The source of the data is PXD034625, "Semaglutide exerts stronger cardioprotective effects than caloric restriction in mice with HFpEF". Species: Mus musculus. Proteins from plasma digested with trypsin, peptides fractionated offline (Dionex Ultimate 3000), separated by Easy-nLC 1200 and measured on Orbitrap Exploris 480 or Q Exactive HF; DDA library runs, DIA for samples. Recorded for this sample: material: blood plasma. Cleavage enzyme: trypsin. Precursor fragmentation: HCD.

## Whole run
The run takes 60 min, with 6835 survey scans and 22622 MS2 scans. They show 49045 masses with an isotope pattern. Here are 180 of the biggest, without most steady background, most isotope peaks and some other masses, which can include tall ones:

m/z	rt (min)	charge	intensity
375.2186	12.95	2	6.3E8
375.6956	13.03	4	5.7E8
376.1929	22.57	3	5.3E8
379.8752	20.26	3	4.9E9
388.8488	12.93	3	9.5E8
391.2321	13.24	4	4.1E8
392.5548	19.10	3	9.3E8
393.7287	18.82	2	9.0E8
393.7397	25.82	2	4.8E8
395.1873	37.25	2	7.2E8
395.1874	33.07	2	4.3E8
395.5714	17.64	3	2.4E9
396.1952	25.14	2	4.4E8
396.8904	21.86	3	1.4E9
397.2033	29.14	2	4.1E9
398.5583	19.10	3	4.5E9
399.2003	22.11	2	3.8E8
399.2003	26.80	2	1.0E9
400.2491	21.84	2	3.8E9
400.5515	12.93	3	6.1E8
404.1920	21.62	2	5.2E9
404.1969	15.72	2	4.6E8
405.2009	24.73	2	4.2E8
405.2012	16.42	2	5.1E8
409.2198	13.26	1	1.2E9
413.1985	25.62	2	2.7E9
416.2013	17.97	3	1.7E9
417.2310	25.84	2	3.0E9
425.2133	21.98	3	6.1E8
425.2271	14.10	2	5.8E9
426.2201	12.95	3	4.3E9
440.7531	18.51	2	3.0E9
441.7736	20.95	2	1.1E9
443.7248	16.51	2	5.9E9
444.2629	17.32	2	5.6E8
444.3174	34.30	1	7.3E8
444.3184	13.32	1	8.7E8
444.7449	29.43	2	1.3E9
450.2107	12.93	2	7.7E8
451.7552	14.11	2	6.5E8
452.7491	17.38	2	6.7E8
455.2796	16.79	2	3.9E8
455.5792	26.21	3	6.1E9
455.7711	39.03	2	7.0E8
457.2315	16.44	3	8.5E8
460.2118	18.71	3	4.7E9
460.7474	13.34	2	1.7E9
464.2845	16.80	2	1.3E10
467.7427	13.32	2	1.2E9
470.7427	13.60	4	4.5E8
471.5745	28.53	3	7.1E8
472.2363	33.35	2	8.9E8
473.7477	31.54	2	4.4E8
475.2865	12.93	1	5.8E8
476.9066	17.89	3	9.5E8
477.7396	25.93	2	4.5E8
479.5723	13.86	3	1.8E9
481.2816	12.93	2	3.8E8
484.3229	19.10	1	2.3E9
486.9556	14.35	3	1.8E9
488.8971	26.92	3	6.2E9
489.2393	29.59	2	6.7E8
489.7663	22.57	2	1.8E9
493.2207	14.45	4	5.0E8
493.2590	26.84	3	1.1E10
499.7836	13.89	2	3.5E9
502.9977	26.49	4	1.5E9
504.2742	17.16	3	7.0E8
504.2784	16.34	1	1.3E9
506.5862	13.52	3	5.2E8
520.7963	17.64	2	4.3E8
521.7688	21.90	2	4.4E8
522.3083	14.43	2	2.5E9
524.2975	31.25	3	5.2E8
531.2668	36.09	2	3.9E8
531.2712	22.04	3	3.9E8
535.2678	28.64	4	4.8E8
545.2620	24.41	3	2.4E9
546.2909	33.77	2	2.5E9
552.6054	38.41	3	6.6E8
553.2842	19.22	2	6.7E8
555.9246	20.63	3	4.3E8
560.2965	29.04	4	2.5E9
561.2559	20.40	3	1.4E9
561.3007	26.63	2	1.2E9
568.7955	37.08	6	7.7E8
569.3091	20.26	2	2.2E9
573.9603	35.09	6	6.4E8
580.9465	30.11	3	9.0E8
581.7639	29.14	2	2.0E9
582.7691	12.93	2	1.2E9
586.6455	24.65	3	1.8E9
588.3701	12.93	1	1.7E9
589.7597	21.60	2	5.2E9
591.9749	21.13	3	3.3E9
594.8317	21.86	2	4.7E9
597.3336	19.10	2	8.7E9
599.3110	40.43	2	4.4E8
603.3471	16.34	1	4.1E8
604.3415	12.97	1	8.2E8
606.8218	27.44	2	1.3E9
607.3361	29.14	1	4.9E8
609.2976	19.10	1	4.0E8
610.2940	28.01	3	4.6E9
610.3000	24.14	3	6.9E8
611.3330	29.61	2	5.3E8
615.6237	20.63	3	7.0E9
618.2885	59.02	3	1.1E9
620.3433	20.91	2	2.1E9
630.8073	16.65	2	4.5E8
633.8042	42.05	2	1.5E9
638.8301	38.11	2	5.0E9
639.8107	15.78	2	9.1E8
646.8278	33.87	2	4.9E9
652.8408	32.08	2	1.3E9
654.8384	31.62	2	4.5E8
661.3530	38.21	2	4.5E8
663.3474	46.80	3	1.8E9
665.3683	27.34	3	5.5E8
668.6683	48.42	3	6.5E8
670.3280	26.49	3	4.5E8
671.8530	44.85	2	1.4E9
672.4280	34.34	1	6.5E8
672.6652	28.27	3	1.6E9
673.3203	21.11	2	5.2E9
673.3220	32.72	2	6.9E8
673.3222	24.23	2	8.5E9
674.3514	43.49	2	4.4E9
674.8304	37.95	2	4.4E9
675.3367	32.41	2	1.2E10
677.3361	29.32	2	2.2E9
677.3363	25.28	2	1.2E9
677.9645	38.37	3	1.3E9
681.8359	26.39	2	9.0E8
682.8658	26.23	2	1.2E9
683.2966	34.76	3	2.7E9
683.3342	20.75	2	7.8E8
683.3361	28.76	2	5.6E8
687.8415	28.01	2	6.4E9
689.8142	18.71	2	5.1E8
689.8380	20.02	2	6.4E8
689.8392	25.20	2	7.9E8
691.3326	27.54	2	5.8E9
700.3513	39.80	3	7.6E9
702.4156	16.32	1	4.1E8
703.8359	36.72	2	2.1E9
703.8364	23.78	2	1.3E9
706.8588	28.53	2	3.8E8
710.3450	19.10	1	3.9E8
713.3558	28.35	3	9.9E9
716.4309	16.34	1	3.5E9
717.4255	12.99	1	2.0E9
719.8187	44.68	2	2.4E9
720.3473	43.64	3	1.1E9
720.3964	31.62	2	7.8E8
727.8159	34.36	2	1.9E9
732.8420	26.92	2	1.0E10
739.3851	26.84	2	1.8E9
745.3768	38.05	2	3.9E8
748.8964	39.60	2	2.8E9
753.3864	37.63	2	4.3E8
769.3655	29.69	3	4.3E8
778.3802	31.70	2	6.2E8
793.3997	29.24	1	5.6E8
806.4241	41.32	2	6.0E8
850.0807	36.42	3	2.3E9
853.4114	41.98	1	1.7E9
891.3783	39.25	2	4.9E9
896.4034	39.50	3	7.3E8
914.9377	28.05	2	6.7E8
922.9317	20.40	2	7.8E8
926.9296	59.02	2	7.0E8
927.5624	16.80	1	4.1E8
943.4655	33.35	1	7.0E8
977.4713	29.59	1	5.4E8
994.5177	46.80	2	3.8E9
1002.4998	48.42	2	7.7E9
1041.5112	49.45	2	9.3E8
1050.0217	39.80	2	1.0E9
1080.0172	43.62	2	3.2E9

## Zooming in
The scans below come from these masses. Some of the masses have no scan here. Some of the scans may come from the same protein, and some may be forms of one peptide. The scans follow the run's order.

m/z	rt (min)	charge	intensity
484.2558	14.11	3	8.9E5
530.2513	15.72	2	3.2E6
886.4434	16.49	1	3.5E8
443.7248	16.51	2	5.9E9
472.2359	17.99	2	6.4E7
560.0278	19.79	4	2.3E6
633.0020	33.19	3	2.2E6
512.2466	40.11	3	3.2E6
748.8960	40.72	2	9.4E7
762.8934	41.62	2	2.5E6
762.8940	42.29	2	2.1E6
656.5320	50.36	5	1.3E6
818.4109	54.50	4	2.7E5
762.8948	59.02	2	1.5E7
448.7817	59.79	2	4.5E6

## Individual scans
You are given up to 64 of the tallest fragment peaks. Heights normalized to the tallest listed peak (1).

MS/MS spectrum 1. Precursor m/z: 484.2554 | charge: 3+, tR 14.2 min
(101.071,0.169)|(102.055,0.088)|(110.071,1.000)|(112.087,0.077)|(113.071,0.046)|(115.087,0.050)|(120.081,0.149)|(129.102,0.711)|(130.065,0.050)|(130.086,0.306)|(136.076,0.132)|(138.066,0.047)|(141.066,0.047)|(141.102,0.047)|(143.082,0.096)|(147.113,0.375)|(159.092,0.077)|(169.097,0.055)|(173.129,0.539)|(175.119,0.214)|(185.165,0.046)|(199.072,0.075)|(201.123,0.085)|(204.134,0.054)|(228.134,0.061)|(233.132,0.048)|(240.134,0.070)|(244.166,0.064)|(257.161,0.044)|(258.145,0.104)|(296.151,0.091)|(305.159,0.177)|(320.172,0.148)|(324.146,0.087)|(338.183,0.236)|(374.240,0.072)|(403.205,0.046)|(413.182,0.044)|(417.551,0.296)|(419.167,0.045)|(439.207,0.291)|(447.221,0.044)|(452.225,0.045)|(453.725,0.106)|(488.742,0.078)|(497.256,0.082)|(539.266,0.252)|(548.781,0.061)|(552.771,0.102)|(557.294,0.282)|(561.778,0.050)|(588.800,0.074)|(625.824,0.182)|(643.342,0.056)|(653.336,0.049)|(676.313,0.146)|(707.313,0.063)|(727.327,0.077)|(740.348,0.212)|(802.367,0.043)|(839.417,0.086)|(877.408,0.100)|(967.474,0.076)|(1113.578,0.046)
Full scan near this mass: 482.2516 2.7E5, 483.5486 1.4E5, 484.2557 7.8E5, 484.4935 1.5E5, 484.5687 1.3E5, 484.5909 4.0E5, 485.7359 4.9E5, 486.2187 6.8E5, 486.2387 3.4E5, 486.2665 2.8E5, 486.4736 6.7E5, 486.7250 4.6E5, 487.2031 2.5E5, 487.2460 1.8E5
Best candidate: SLHWQRPGDVQK
How sure: almost certain
Close rivals: none close
From: Pregnancy zone protein (Pzp, Q61838)
Annotation: imm. Q at 101.07 | imm. H at 110.07 | imm. R-NH3 at 112.09 | y1-H2O at 129.10 | y1-NH3 at 130.09 | y1 at 147.11 | imm. W at 159.09 | a2 at 173.13 | b2 at 201.12 | int(VQ) at 228.13 | y2-H2O at 257.16 | y2-NH3 at 258.15 | int(HW-CO) at 296.15 | b3-H2O at 320.17 | int(HW) at 324.15 | b3 at 338.18 | y3 at 374.24 | y10+++ at 417.55 | b9++ at 539.27 | y9-NH3++ at 548.78 | y9++ at 557.29 | b10++ at 588.80 | y10++ at 625.82 | y6 at 643.34 | y9 at 1113.58

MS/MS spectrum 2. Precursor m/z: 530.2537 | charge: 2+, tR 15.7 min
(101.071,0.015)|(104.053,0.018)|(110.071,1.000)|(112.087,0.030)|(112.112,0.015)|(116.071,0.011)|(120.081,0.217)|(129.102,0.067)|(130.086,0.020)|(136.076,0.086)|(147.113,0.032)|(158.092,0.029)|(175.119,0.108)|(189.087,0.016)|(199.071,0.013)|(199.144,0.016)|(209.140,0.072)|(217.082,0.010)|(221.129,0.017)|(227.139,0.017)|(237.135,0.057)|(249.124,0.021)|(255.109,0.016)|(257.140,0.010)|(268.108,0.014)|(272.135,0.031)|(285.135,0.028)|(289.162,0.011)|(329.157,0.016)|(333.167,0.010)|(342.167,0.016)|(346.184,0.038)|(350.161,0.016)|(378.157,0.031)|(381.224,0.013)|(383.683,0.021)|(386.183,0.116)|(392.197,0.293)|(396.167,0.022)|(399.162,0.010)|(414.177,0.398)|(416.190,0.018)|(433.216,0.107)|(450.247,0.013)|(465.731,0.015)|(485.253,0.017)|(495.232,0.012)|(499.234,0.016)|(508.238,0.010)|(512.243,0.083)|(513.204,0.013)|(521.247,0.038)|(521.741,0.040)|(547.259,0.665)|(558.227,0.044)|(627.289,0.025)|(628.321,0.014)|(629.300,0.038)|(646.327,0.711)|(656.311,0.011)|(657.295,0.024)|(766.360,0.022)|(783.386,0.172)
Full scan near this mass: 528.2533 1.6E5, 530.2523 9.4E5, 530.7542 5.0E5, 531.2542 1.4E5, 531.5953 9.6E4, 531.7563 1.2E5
Best candidate: [Formyl]-TFHVNSGNR
How sure: highly likely
Close rivals: T[Formyl]FHVNSGNR (less likely)
From: Pregnancy zone protein (Pzp, Q61838)
Annotation for the first candidate: imm. H at 110.07 | imm. R-NH3 at 112.09 | imm. F at 120.08 | y1-NH3 at 158.09 | y1 at 175.12 | int(HV-CO) at 209.14 | int(HV) at 237.14 | a2 at 249.12 | int(FH-CO) at 257.14 | y2-NH3 at 272.14 | int(FH) at 285.14 | y2 at 289.16 | y3-NH3 at 329.16 | y3 at 346.18 | y7-NH3++ at 383.68 | a3 at 386.18 | y7++ at 392.20 | b3-H2O at 396.17 | b3 at 414.18 | y4-NH3 at 416.19 | y4 at 433.22 | y8++ at 465.73 | b4-H2O at 495.23 | parent-H2O++ at 521.25 | parent-NH3++ at 521.74 | y5 at 547.26 | b5 at 627.29 | y6-H2O at 628.32 | y6-NH3 at 629.30 | y6 at 646.33 | y7-NH3 at 766.36 | y7 at 783.39

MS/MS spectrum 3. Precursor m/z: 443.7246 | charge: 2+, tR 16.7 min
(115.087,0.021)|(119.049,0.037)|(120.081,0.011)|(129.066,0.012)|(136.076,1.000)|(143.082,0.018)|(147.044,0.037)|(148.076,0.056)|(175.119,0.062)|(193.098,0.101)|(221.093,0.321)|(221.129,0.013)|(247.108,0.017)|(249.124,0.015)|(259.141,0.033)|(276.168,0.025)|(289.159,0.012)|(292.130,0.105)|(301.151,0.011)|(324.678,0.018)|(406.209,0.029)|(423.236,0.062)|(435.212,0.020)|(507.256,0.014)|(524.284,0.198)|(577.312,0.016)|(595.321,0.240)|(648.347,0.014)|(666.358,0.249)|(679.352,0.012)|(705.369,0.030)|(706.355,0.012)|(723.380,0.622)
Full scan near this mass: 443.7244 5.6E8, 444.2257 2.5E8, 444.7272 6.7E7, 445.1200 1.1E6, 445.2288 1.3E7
Best candidate: YGAATFTR
How sure: almost certain
Close rivals: none close
From: Pregnancy zone protein (Pzp, Q61838) (or a close relative)
Annotation: int(AA-CO) at 115.09 | imm. F at 120.08 | int(GA) at 129.07 | imm. Y at 136.08 | int(AA) at 143.08 | y1 at 175.12 | a2 at 193.10 | b2 at 221.09 | int(TF-CO) at 221.13 | int(TF) at 249.12 | y2-NH3 at 259.14 | y2 at 276.17 | y5-H2O++ at 289.16 | b3 at 292.13 | int(GAAT) at 301.15 | y6-H2O++ at 324.68 | y3-NH3 at 406.21 | y3 at 423.24 | parent-NH3++ at 435.21 | y4-NH3 at 507.26 | y4 at 524.28 | y5-H2O at 577.31 | y5 at 595.32 | y6-H2O at 648.35 | y6 at 666.36 | y7-H2O at 705.37 | y7-NH3 at 706.36 | y7 at 723.38

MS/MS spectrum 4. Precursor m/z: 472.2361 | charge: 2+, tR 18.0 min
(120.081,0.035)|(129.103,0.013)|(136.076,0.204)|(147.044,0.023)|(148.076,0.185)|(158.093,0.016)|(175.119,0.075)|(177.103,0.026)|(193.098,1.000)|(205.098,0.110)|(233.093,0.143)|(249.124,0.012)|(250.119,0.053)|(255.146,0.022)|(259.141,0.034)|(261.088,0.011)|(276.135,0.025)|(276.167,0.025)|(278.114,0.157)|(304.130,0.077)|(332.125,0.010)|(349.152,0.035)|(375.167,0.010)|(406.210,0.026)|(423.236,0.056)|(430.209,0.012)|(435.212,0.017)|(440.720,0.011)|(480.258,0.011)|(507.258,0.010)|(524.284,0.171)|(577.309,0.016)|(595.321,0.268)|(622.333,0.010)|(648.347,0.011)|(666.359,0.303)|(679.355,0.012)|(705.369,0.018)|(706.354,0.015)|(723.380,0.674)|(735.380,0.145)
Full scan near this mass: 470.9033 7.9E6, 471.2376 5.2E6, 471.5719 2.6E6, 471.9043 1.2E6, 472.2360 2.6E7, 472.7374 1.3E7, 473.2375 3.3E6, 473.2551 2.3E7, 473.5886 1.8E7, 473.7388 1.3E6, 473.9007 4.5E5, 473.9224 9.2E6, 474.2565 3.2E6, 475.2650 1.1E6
Relative to scan 3, this peptide measures about 57.02 Da heavier. Recurring here: scan 3's y1, y2, y3, y4, y5, y6 and y7. Moved by the same mass: scan 3's b2 to 278.11, b3 to 349.15.
Best candidate: [Carbamidomethyl]-YGAATFTR
How sure: more likely than not
Close rivals: none close
From: Pregnancy zone protein (Pzp, Q61838) (or a close relative), if the peptide is right
Annotation: imm. F at 120.08 | imm. Y at 136.08 | y1-NH3 at 158.09 | y1 at 175.12 | a1 at 193.10 | int(TF) at 249.12 | a2 at 250.12 | y2-NH3 at 259.14 | y2 at 276.17 | b2 at 278.11 | b3 at 349.15 | y3-NH3 at 406.21 | y3 at 423.24 | y4-NH3 at 507.26 | y4 at 524.28 | y5-H2O at 577.31 | y5 at 595.32 | y6-H2O at 648.35 | y6 at 666.36 | y7-H2O at 705.37 | y7-NH3 at 706.35 | y7 at 723.38

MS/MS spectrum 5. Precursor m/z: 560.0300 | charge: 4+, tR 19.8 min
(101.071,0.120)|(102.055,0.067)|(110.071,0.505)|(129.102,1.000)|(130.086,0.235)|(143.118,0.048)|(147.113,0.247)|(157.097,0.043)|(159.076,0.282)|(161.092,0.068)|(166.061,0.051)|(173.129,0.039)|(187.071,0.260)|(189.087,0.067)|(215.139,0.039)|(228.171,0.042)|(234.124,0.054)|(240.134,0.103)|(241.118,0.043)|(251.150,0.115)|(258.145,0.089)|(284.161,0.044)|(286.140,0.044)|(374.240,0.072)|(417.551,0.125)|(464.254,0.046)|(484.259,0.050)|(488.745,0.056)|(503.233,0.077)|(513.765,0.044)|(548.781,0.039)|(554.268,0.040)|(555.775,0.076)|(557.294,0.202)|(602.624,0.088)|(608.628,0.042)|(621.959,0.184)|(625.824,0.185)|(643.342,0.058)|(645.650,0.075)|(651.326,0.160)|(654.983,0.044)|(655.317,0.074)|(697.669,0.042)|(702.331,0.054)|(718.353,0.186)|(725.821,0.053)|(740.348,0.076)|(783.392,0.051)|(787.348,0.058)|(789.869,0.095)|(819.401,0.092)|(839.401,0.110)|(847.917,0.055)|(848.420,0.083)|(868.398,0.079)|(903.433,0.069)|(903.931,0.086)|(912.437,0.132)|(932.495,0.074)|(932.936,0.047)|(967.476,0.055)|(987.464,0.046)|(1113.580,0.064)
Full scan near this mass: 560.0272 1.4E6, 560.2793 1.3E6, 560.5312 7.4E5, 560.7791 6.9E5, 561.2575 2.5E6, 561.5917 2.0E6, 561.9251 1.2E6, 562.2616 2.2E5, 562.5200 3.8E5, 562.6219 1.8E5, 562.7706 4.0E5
Against scan 1, this peptide measures about 786.35 Da heavier. Recurring here: that scan's y1, y3, y6, y9, y9++, y10++ and y10+++. Shifted by that mass: scan 1's b2 to 987.46 (b9 here).
Best candidate: DAVKEEDSLHWQRPGDVQK
How sure: almost certain
Close rivals: none close
From: Pregnancy zone protein (Pzp, Q61838)
Annotation: imm. Q at 101.07 | imm. E at 102.06 | imm. H at 110.07 | y1-H2O at 129.10 | y1-NH3 at 130.09 | y1 at 147.11 | a2 at 159.08 | b2 at 187.07 | int(VK) at 228.17 | int(LH) at 251.15 | a3 at 258.15 | b3 at 286.14 | y3 at 374.24 | y10+++ at 417.55 | y8++ at 464.25 | y12+++ at 484.26 | y16++++ at 488.75 | y9-NH3++ at 548.78 | parent-NH3++++ at 555.78 | y9++ at 557.29 | y15+++ at 608.63 | b16+++ at 621.96 | y10++ at 625.82 | y6 at 643.34 | y16+++ at 651.33 | b17+++ at 654.98 | b17+++ M+1 at 655.32 | b18+++ at 697.67 | y13++ at 783.39 | b7 at 787.35 | y14-NH3++ at 839.40 | y14++ at 847.92 | y14++ M+1 at 848.42 | y15-H2O++ at 903.43 | y15-NH3++ at 903.93 | y15++ at 912.44 | y16-H2O++ at 967.48 | b9 at 987.46 | y9 at 1113.58

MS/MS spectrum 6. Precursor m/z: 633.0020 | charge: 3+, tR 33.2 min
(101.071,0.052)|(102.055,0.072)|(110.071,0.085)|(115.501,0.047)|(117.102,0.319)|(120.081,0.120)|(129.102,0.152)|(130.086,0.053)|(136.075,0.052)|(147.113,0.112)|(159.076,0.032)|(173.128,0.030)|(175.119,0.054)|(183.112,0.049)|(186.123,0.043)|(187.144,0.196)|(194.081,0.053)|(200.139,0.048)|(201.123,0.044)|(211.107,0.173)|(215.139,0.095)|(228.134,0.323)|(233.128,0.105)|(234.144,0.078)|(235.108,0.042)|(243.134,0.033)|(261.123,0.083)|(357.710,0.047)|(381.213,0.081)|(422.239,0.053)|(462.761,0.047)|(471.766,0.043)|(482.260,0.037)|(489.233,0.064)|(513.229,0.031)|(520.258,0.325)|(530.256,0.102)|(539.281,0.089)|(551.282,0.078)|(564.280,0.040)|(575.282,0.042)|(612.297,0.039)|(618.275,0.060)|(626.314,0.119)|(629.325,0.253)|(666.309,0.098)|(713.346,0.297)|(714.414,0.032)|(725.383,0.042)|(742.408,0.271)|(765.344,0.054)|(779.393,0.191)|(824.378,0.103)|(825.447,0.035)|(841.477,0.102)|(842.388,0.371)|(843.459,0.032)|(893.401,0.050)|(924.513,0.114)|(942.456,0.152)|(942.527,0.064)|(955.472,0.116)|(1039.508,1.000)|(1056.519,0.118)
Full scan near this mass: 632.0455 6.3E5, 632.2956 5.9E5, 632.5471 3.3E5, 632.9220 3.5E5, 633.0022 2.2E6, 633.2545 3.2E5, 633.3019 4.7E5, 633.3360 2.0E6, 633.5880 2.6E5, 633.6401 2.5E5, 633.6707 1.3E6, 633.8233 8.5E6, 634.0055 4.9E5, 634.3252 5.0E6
Best candidate: [Carbamidomethyl]-SQKEVLVTIESSGTFSK
How sure: about even
Close rivals: SQK[Carbamidomethyl]EVLVTIESSGTFSK (less likely); SQKE[Carbamidomethyl]VLVTIESSGTFSK (less likely)
From: Pregnancy zone protein (Pzp, Q61838), if the peptide is right
Annotation for the first candidate: imm. Q at 101.07 | imm. E at 102.06 | imm. F at 120.08 | y1-H2O at 129.10 | y1-NH3 at 130.09 | y1 at 147.11 | int(GT) at 159.08 | int(VT-CO) at 173.13 | int(VT-H2O) at 183.11 | int(TI-CO) at 187.14 | int(VT) at 201.12 | int(TI) at 215.14 | y2 at 234.14 | int(FS) at 235.11 | int(IE) at 243.13 | y3 at 381.21 | b8-H2O++ at 462.76 | b8++ at 471.77 | y4 at 482.26 | b4-NH3 at 513.23 | b4 at 530.26 | y5 at 539.28 | b5-NH3 at 612.30 | y6 at 626.31 | b5 at 629.33 | y7 at 713.35 | a6 at 714.41 | b6-NH3 at 725.38 | b6 at 742.41 | y8-H2O at 824.38 | b7 at 841.48 | y8 at 842.39 | b8-H2O at 924.51 | b8 at 942.53 | y9 at 955.47 | y10 at 1056.52

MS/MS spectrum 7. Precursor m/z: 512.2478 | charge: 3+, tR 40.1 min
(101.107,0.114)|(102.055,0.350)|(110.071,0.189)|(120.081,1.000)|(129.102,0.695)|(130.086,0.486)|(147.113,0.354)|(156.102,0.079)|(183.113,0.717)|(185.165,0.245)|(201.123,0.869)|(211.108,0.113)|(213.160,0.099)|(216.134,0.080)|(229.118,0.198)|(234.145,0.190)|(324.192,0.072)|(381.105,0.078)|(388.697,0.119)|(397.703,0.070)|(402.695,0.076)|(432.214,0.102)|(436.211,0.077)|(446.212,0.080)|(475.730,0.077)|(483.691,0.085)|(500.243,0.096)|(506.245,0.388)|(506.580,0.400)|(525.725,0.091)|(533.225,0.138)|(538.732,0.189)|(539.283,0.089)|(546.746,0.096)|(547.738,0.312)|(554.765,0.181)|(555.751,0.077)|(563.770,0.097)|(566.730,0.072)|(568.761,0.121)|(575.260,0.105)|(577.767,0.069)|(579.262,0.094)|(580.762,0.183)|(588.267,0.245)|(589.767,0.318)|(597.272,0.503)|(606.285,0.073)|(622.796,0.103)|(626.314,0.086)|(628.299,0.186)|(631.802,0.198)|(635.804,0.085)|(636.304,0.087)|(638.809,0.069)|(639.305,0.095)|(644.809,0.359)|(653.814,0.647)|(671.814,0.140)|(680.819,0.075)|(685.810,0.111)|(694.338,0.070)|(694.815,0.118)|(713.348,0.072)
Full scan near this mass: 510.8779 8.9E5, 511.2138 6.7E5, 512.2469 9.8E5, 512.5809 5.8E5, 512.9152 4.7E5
Best candidate: EVLVTIESSGTFSK plus a calcium ion in place of two protons (+37.947 Da), site not determined
How sure: highly likely
Close rivals: none close
From: Pregnancy zone protein (Pzp, Q61838)
Annotation: imm. K at 101.11 | a1 at 102.06 | imm. F at 120.08 | y1-H2O at 129.10 | y1-NH3 at 130.09 | y1 at 147.11 | int(VL-CO) at 185.17 | a2 at 201.12 | b2-H2O at 211.11 | int(VL) at 213.16 | y2-H2O at 216.13 | b2 at 229.12 | y2 at 234.15 | b3-H2O at 324.19 | y12+++ at 436.21 | parent-H2O+++ at 506.25 | parent-H2O+++ M+1 at 506.58 | y10-H2O++ at 538.73 | y5 at 539.28 | y10++ at 547.74 | y11-H2O++ at 588.27 | y11++ at 597.27 | y6 at 626.31 | y12-H2O++ at 644.81 | y12++ at 653.81 | y13-H2O++ at 694.34 | y7 at 713.35

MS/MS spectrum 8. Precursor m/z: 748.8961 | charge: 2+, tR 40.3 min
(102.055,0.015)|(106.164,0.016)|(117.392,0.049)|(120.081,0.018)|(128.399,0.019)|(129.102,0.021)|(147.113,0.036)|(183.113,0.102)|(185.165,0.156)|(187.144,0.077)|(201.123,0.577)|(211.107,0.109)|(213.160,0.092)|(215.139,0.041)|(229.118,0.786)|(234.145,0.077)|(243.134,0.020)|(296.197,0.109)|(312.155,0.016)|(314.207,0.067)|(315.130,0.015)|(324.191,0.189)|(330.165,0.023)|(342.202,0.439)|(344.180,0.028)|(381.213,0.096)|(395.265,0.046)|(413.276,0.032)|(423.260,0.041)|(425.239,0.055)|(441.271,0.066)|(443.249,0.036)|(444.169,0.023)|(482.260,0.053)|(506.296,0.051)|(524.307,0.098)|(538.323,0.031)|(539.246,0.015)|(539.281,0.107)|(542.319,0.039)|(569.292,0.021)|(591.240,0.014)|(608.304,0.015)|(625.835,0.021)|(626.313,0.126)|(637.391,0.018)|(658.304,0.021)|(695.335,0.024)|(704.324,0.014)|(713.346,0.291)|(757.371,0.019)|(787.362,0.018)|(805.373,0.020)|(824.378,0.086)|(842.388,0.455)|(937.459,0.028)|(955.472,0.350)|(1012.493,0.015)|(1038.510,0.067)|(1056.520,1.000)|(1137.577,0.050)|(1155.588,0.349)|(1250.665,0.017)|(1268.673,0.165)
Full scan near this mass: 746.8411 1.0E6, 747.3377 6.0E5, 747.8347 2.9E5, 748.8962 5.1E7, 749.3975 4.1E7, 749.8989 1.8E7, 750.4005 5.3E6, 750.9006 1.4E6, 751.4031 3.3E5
Relative to scan 7, the neutral mass is about 37.94 Da lighter. The peaks in common include that scan's b2, y1, y2, y5, y6 and y7.
Best candidate: EVLVTIESSGTFSK
How sure: almost certain
Close rivals: none close
From: Pregnancy zone protein (Pzp, Q61838)
Annotation: a1 at 102.06 | imm. F at 120.08 | y1-H2O at 129.10 | y1 at 147.11 | int(VL-CO) at 185.17 | int(TI-CO) at 187.14 | a2 at 201.12 | b2-H2O at 211.11 | int(VL) at 213.16 | int(TI) at 215.14 | b2 at 229.12 | y2 at 234.15 | int(IE) at 243.13 | int(IES-H2O) at 312.16 | a3 at 314.21 | b3-H2O at 324.19 | int(IES) at 330.17 | b3 at 342.20 | int(TIE) at 344.18 | y3 at 381.21 | a4 at 413.28 | b4-H2O at 423.26 | b4 at 441.27 | int(VTIE) at 443.25 | y4 at 482.26 | b5-H2O at 524.31 | y5 at 539.28 | b5 at 542.32 | y11-H2O++ at 569.29 | y6-H2O at 608.30 | y12-H2O++ at 625.84 | y6 at 626.31 | b6-H2O at 637.39 | y7-H2O at 695.34 | y7 at 713.35 | y8-H2O at 824.38 | y8 at 842.39 | y9-H2O at 937.46 | y9 at 955.47 | y10-H2O at 1038.51 | y10 at 1056.52 | y11-H2O at 1137.58 | y11 at 1155.59 | y12-H2O at 1250.67 | y12 at 1268.67

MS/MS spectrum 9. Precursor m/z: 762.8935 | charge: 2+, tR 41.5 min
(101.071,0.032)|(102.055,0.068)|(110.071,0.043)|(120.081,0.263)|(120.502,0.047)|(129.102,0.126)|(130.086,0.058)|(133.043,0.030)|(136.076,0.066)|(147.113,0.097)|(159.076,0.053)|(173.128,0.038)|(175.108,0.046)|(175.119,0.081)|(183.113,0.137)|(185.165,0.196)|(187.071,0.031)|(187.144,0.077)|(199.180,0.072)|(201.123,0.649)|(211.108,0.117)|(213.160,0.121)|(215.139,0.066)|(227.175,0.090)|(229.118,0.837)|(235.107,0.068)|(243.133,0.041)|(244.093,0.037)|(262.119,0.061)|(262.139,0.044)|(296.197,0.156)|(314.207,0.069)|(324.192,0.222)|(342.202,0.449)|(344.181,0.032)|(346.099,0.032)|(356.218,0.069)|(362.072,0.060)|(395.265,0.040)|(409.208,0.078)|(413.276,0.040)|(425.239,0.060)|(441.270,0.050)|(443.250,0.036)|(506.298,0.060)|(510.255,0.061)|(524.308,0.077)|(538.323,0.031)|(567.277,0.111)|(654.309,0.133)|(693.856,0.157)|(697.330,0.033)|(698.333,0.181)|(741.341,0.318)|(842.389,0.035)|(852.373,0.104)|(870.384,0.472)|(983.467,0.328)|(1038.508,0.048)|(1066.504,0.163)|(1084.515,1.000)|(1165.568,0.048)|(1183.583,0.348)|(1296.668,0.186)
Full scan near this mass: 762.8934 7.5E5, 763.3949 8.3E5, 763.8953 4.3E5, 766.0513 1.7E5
Compared with scan 8, the neutral mass is about 27.99 Da heavier. Shared peaks include scan 8's b2, b3, b4 and y1. Shifted by that mass: that scan's y2 to 262.14, y3 to 409.21, y4 to 510.26, y5 to 567.28, y6 to 654.31.
Best candidate: EVLVTIESSGTFS[Formyl]K
How sure: highly likely
Close rivals: none close
From: Pregnancy zone protein (Pzp, Q61838)
Annotation: a1 at 102.06 | imm. F at 120.08 | y1-H2O at 129.10 | y1-NH3 at 130.09 | y1 at 147.11 | int(GT) at 159.08 | int(VL-CO) at 185.17 | int(TI-CO) at 187.14 | a2 at 201.12 | b2-H2O at 211.11 | int(VL) at 213.16 | int(TI) at 215.14 | b2 at 229.12 | int(IE) at 243.13 | y2 at 262.14 | a3 at 314.21 | b3-H2O at 324.19 | b3 at 342.20 | int(TIE) at 344.18 | y3 at 409.21 | a4 at 413.28 | b4 at 441.27 | int(VTIE) at 443.25 | y4 at 510.26 | b5-H2O at 524.31 | y5 at 567.28 | y6 at 654.31 | y7 at 741.34 | y8-H2O at 852.37 | y8 at 870.38 | y9 at 983.47 | y10-H2O at 1066.50 | y10 at 1084.52 | y11-H2O at 1165.57 | y11 at 1183.58 | y12 at 1296.67

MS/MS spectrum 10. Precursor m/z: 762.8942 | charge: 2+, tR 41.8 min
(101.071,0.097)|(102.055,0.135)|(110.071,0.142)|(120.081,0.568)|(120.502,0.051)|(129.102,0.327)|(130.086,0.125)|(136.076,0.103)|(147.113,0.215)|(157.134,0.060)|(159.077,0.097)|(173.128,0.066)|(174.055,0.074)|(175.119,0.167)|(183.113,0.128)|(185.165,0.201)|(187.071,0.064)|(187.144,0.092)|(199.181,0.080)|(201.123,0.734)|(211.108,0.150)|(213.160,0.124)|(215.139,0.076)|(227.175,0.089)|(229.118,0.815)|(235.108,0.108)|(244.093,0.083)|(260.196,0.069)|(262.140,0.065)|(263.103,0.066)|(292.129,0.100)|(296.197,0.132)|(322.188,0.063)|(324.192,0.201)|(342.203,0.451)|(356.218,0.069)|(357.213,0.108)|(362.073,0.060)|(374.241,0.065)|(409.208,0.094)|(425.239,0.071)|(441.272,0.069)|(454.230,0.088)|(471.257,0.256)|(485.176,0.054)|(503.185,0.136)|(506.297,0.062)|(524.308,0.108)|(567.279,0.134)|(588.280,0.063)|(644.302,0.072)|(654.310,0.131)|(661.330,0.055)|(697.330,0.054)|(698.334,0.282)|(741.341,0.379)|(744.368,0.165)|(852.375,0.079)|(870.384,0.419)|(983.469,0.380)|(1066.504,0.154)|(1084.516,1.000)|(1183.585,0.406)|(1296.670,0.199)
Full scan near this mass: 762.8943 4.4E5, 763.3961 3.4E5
Same precursor as scan 9 and at about the same time. Recurring here: scan 9's y5, y6, y7, y8, y9, y10, y11 and y12.
Best candidate: EVLVTIESSGTFS[Formyl]K
How sure: highly likely
Close rivals: none close
From: Pregnancy zone protein (Pzp, Q61838)
Annotation: a1 at 102.06 | imm. F at 120.08 | y1-H2O at 129.10 | y1-NH3 at 130.09 | y1 at 147.11 | int(GT) at 159.08 | int(VL-CO) at 185.17 | int(TI-CO) at 187.14 | a2 at 201.12 | b2-H2O at 211.11 | int(VL) at 213.16 | int(TI) at 215.14 | b2 at 229.12 | int(FS[Formyl]-CO) at 235.11 | y2 at 262.14 | int(FS[Formyl]) at 263.10 | b3-H2O at 324.19 | b3 at 342.20 | y3 at 409.21 | b4 at 441.27 | b5-H2O at 524.31 | y5 at 567.28 | y6 at 654.31 | y7 at 741.34 | y8-H2O at 852.38 | y8 at 870.38 | y9 at 983.47 | y10-H2O at 1066.50 | y10 at 1084.52 | y11 at 1183.59 | y12 at 1296.67

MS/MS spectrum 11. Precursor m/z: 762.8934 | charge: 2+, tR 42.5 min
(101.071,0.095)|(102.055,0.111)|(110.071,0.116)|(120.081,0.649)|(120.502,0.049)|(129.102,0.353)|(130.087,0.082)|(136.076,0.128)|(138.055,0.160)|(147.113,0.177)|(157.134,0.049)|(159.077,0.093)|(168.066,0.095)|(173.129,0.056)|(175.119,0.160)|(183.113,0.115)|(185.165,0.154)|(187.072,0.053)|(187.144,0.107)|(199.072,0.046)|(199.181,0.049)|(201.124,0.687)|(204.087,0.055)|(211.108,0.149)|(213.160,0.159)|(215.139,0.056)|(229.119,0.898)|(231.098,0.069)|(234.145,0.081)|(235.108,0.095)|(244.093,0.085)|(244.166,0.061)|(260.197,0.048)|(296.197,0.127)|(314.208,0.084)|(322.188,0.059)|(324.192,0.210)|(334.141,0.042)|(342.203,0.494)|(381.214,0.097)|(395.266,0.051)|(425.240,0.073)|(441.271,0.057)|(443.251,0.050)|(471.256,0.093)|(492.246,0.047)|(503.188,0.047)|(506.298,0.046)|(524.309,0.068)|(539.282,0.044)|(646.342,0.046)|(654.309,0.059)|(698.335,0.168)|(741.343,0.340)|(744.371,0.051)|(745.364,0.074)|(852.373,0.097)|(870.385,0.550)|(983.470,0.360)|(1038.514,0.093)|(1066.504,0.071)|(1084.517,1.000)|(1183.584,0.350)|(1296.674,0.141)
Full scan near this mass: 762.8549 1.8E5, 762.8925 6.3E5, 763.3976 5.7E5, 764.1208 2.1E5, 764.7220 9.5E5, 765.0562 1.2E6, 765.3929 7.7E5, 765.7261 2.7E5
Same precursor as scan 9. A modification may sit on another residue here, which would move the fragments between the two sites. Shared peaks include that scan's y1, y6, y7, y8, y9, y10, y11 and y12.
Best candidate: EVLVTIESS[Formyl]GTFSK
How sure: highly likely
Close rivals: none close
From: Pregnancy zone protein (Pzp, Q61838)
Annotation: a1 at 102.06 | imm. F at 120.08 | y1-H2O at 129.10 | y1-NH3 at 130.09 | y1 at 147.11 | int(GT) at 159.08 | int(VL-CO) at 185.17 | int(TI-CO) at 187.14 | a2 at 201.12 | b2-H2O at 211.11 | int(VL) at 213.16 | int(TI) at 215.14 | b2 at 229.12 | y2 at 234.15 | int(FS) at 235.11 | a3 at 314.21 | b3-H2O at 324.19 | b3 at 342.20 | y3 at 381.21 | b4 at 441.27 | int(VTIE) at 443.25 | b5-H2O at 524.31 | y5 at 539.28 | y6 at 654.31 | y7 at 741.34 | y8-H2O at 852.37 | y8 at 870.39 | y9 at 983.47 | y10-H2O at 1066.50 | y10 at 1084.52 | y11 at 1183.58 | y12 at 1296.67

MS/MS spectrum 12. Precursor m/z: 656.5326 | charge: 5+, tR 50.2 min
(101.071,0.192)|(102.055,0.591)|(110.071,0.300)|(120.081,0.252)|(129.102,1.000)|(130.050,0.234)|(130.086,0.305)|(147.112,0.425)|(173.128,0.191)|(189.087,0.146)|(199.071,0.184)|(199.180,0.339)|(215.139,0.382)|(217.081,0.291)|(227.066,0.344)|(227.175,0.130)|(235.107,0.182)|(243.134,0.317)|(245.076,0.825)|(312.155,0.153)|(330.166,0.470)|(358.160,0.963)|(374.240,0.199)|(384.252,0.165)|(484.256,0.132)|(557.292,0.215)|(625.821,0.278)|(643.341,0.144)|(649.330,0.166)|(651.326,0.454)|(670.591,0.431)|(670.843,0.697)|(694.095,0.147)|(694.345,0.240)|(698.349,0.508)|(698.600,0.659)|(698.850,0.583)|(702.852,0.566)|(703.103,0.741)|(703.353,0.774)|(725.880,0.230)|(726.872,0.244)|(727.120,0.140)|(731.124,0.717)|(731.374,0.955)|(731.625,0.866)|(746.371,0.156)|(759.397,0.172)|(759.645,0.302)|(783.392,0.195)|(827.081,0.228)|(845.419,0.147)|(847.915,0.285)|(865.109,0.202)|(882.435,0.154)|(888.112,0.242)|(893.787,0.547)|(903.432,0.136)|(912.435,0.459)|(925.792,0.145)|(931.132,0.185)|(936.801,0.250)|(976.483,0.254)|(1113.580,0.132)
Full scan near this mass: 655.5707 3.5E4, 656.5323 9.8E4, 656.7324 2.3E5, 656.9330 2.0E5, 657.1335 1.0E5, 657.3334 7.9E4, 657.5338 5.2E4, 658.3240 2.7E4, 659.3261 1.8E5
Best candidate: SELLES[Formyl]LNKDAVKEEDSLHWQRPGDVQK
How sure: less likely
Close rivals: S[Formyl]ELLESLNKDAVKEEDSLHWQRPGDVQK (less likely); [Formyl]-SELLESLNKDAVKEEDSLHWQRPGDVQK (less likely); SELLESLNK[Formyl]DAVKEEDSLHWQRPGDVQK (less likely)
From: Pregnancy zone protein (Pzp, Q61838), if the peptide is right
Annotation for the first candidate: imm. Q at 101.07 | imm. E at 102.06 | imm. H at 110.07 | y1-H2O at 129.10 | y1-NH3 at 130.09 | y1 at 147.11 | a2 at 189.09 | b2-H2O at 199.07 | b2 at 217.08 | b3-H2O at 312.16 | b3 at 330.17 | int(LES[Formyl]) at 358.16 | y3 at 374.24 | y12+++ at 484.26 | y9++ at 557.29 | y10++ at 625.82 | y6 at 643.34 | y16+++ at 651.33 | y12++ at 725.88 | y19+++ at 746.37 | y13++ at 783.39 | y21+++ at 827.08 | y14++ at 847.92 | y15-H2O++ at 903.43 | y15++ at 912.44 | y16++ at 976.48 | y9 at 1113.58

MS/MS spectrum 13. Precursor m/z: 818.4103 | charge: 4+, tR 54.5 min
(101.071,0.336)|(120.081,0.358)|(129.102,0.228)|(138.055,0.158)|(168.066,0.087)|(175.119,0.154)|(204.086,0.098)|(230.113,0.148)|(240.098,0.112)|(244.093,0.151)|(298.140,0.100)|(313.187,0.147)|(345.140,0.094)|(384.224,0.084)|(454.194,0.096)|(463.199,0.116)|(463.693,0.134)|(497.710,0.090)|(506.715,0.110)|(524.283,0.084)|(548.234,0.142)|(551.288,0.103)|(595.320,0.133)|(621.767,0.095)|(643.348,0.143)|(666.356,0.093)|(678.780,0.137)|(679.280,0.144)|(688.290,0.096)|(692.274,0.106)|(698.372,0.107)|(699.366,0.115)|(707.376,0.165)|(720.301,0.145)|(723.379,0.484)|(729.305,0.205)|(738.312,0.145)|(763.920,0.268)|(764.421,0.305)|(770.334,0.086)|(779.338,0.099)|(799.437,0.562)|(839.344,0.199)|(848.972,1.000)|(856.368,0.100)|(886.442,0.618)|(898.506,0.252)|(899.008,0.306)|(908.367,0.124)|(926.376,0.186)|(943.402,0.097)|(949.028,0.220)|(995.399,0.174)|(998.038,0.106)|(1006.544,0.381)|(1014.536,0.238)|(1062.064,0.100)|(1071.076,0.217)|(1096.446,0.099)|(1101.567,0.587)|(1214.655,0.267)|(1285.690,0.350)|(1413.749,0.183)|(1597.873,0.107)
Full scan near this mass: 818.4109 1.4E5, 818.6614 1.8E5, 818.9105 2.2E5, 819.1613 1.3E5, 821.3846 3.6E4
Against scan 3, this peptide measures about 2384.18 Da heavier. The peaks in common include scan 3's y1, y4, y5, y6 and y7.
Best candidate: QQNSHGGFSSTQDTVVALQALSKYGAATFTR
How sure: almost certain
Close rivals: none close
From: Pregnancy zone protein (Pzp, Q61838)
Annotation: a1 at 101.07 | imm. F at 120.08 | y1 at 175.12 | int(TQ) at 230.11 | b2-NH3 at 240.10 | int(QD) at 244.09 | int(ALQ) at 313.19 | int(TQD) at 345.14 | int(ALQA) at 384.22 | b9-H2O++ at 463.20 | b9-NH3++ at 463.69 | b10-H2O++ at 506.72 | y4 at 524.28 | y10++ at 551.29 | y5 at 595.32 | b12-NH3++ at 621.77 | y12++ at 643.35 | y6 at 666.36 | b13-H2O++ at 678.78 | b13-NH3++ at 679.28 | b7-NH3 at 692.27 | y13-H2O++ at 698.37 | y13++ at 707.38 | y7 at 723.38 | b14-H2O++ at 729.31 | b14++ at 738.31 | y14++ at 763.92 | y14++ M+1 at 764.42 | b15-NH3++ at 779.34 | y15++ at 799.44 | b8-NH3 at 839.34 | y16++ at 848.97 | b8 at 856.37 | y8 at 886.44 | y17++ at 898.51 | y17++ M+1 at 899.01 | b9-NH3 at 926.38 | b9 at 943.40 | y18++ at 949.03 | y19-NH3++ at 998.04 | y19++ at 1006.54 | y9 at 1014.54 | y20-NH3++ at 1062.06 | y10 at 1101.57 | y11 at 1214.66 | y12 at 1285.69 | y13 at 1413.75 | y15 at 1597.87

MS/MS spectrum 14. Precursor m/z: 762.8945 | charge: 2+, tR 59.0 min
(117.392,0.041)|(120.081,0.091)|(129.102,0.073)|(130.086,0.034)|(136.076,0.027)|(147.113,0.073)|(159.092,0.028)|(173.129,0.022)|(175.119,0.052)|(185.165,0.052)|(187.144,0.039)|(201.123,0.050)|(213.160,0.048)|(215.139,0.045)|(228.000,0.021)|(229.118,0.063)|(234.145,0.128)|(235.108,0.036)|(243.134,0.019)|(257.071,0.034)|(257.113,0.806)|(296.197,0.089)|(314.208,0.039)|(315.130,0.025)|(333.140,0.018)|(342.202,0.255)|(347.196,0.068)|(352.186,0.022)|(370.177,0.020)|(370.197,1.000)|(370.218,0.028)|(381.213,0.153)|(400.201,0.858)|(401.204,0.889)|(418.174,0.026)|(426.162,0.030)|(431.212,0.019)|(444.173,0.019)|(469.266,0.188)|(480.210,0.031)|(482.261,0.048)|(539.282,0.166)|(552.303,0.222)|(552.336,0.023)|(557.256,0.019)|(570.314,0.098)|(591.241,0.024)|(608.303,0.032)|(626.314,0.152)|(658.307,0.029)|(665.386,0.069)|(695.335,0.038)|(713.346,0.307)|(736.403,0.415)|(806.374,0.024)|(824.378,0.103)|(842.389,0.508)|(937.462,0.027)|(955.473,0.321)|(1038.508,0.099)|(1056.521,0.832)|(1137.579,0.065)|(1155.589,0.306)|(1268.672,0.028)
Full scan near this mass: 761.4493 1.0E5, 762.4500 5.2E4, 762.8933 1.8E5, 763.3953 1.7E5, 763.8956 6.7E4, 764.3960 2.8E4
The same precursor as scan 11, but 16 min later. A modification may sit on another residue here, which would move the fragments between the two sites. Recurring here: that scan's y1, y2, y3 and y5.
Best candidate: [Formyl]-EVLVTIESSGTFSK
How sure: highly likely
Close rivals: none close
From: Pregnancy zone protein (Pzp, Q61838)
Annotation: imm. F at 120.08 | y1-H2O at 129.10 | y1-NH3 at 130.09 | y1 at 147.11 | int(VT-CO) at 173.13 | int(VL-CO) at 185.17 | int(TI-CO) at 187.14 | int(VT) at 201.12 | int(VL) at 213.16 | int(TI) at 215.14 | a2 at 229.12 | y2 at 234.15 | int(FS) at 235.11 | int(IE) at 243.13 | b2 at 257.11 | int(LVT-H2O) at 296.20 | int(LVT) at 314.21 | int(SSGT) at 333.14 | a3 at 342.20 | b3-H2O at 352.19 | b3 at 370.20 | y3 at 381.21 | int(TIES) at 431.21 | b4 at 469.27 | y4 at 482.26 | y5 at 539.28 | b5-H2O at 552.30 | b5 at 570.31 | y6-H2O at 608.30 | y6 at 626.31 | b6-H2O at 665.39 | y7-H2O at 695.34 | y7 at 713.35 | y8-H2O at 824.38 | y8 at 842.39 | y9-H2O at 937.46 | y9 at 955.47 | y10-H2O at 1038.51 | y10 at 1056.52 | y11-H2O at 1137.58 | y11 at 1155.59 | y12 at 1268.67

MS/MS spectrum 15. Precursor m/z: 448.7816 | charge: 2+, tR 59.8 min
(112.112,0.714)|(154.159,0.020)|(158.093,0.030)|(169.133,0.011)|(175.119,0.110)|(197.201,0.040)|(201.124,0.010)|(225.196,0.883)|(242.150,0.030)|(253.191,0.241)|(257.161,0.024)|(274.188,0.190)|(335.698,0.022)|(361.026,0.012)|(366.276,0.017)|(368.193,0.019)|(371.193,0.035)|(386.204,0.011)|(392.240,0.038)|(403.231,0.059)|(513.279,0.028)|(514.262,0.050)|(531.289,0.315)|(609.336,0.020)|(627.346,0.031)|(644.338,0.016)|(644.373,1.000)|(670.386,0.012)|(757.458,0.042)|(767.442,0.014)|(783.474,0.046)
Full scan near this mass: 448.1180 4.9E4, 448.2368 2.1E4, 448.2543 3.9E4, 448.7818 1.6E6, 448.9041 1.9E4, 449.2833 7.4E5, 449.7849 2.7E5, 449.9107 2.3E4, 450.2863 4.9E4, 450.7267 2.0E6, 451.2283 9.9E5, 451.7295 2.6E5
Best candidate: [Delta:H(2)C(2)]-LLLQEVR
How sure: more likely than not
Close rivals: none close
From: Pregnancy zone protein (Pzp, Q61838), if the peptide is right
Annotation: a1 at 112.11 | y1-NH3 at 158.09 | y1 at 175.12 | a2 at 225.20 | int(LQ) at 242.15 | b2 at 253.19 | y2-NH3 at 257.16 | y2 at 274.19 | b3 at 366.28 | int(LQE) at 371.19 | y3-NH3 at 386.20 | y3 at 403.23 | y4-H2O at 513.28 | y4-NH3 at 514.26 | y4 at 531.29 | y5-NH3 at 627.35 | y5 at 644.37 | y6 at 757.46

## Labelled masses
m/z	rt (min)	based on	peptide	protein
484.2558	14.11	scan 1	SLHWQRPGDVQK	Pzp
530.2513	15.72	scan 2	[Formyl]-TFHVNSGNR (site uncertain)	Pzp
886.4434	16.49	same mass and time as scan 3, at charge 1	YGAATFTR	Pzp (or a close relative)
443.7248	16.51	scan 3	YGAATFTR	Pzp (or a close relative)
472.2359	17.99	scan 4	[Carbamidomethyl]-YGAATFTR (uncertain)	Pzp (or a close relative), if the peptide is right
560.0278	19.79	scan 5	DAVKEEDSLHWQRPGDVQK	Pzp
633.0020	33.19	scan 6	[Carbamidomethyl]-SQKEVLVTIESSGTFSK (uncertain)	Pzp, if the peptide is right
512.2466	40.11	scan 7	EVLVTIESSGTFSK, carrying a calcium ion in place of two protons (+37.947 Da) at an undetermined site	Pzp
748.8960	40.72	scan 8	EVLVTIESSGTFSK	Pzp
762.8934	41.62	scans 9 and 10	EVLVTIESSGTFS[Formyl]K	Pzp
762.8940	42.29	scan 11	EVLVTIESS[Formyl]GTFSK	Pzp
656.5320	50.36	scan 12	SELLES[Formyl]LNKDAVKEEDSLHWQRPGDVQK (only a guess)	Pzp, if the peptide is right
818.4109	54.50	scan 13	QQNSHGGFSSTQDTVVALQALSKYGAATFTR	Pzp
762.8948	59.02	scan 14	[Formyl]-EVLVTIESSGTFSK	Pzp
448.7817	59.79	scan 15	[Delta:H(2)C(2)]-LLLQEVR (uncertain)	Pzp, if the peptide is right

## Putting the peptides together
- Scans 1, 2, 3, 5, 7, 8, 9, 10, 11, 13 and 14: 6 peptides of Pregnancy zone protein (Pzp, Q61838). These scans cover residues 1185-1203, 1259-1289 and 1293-1315 of its 1495 residues. 1 of the peptides could also come from a close relative. Scans 4, 6, 12 and 15 may belong here too.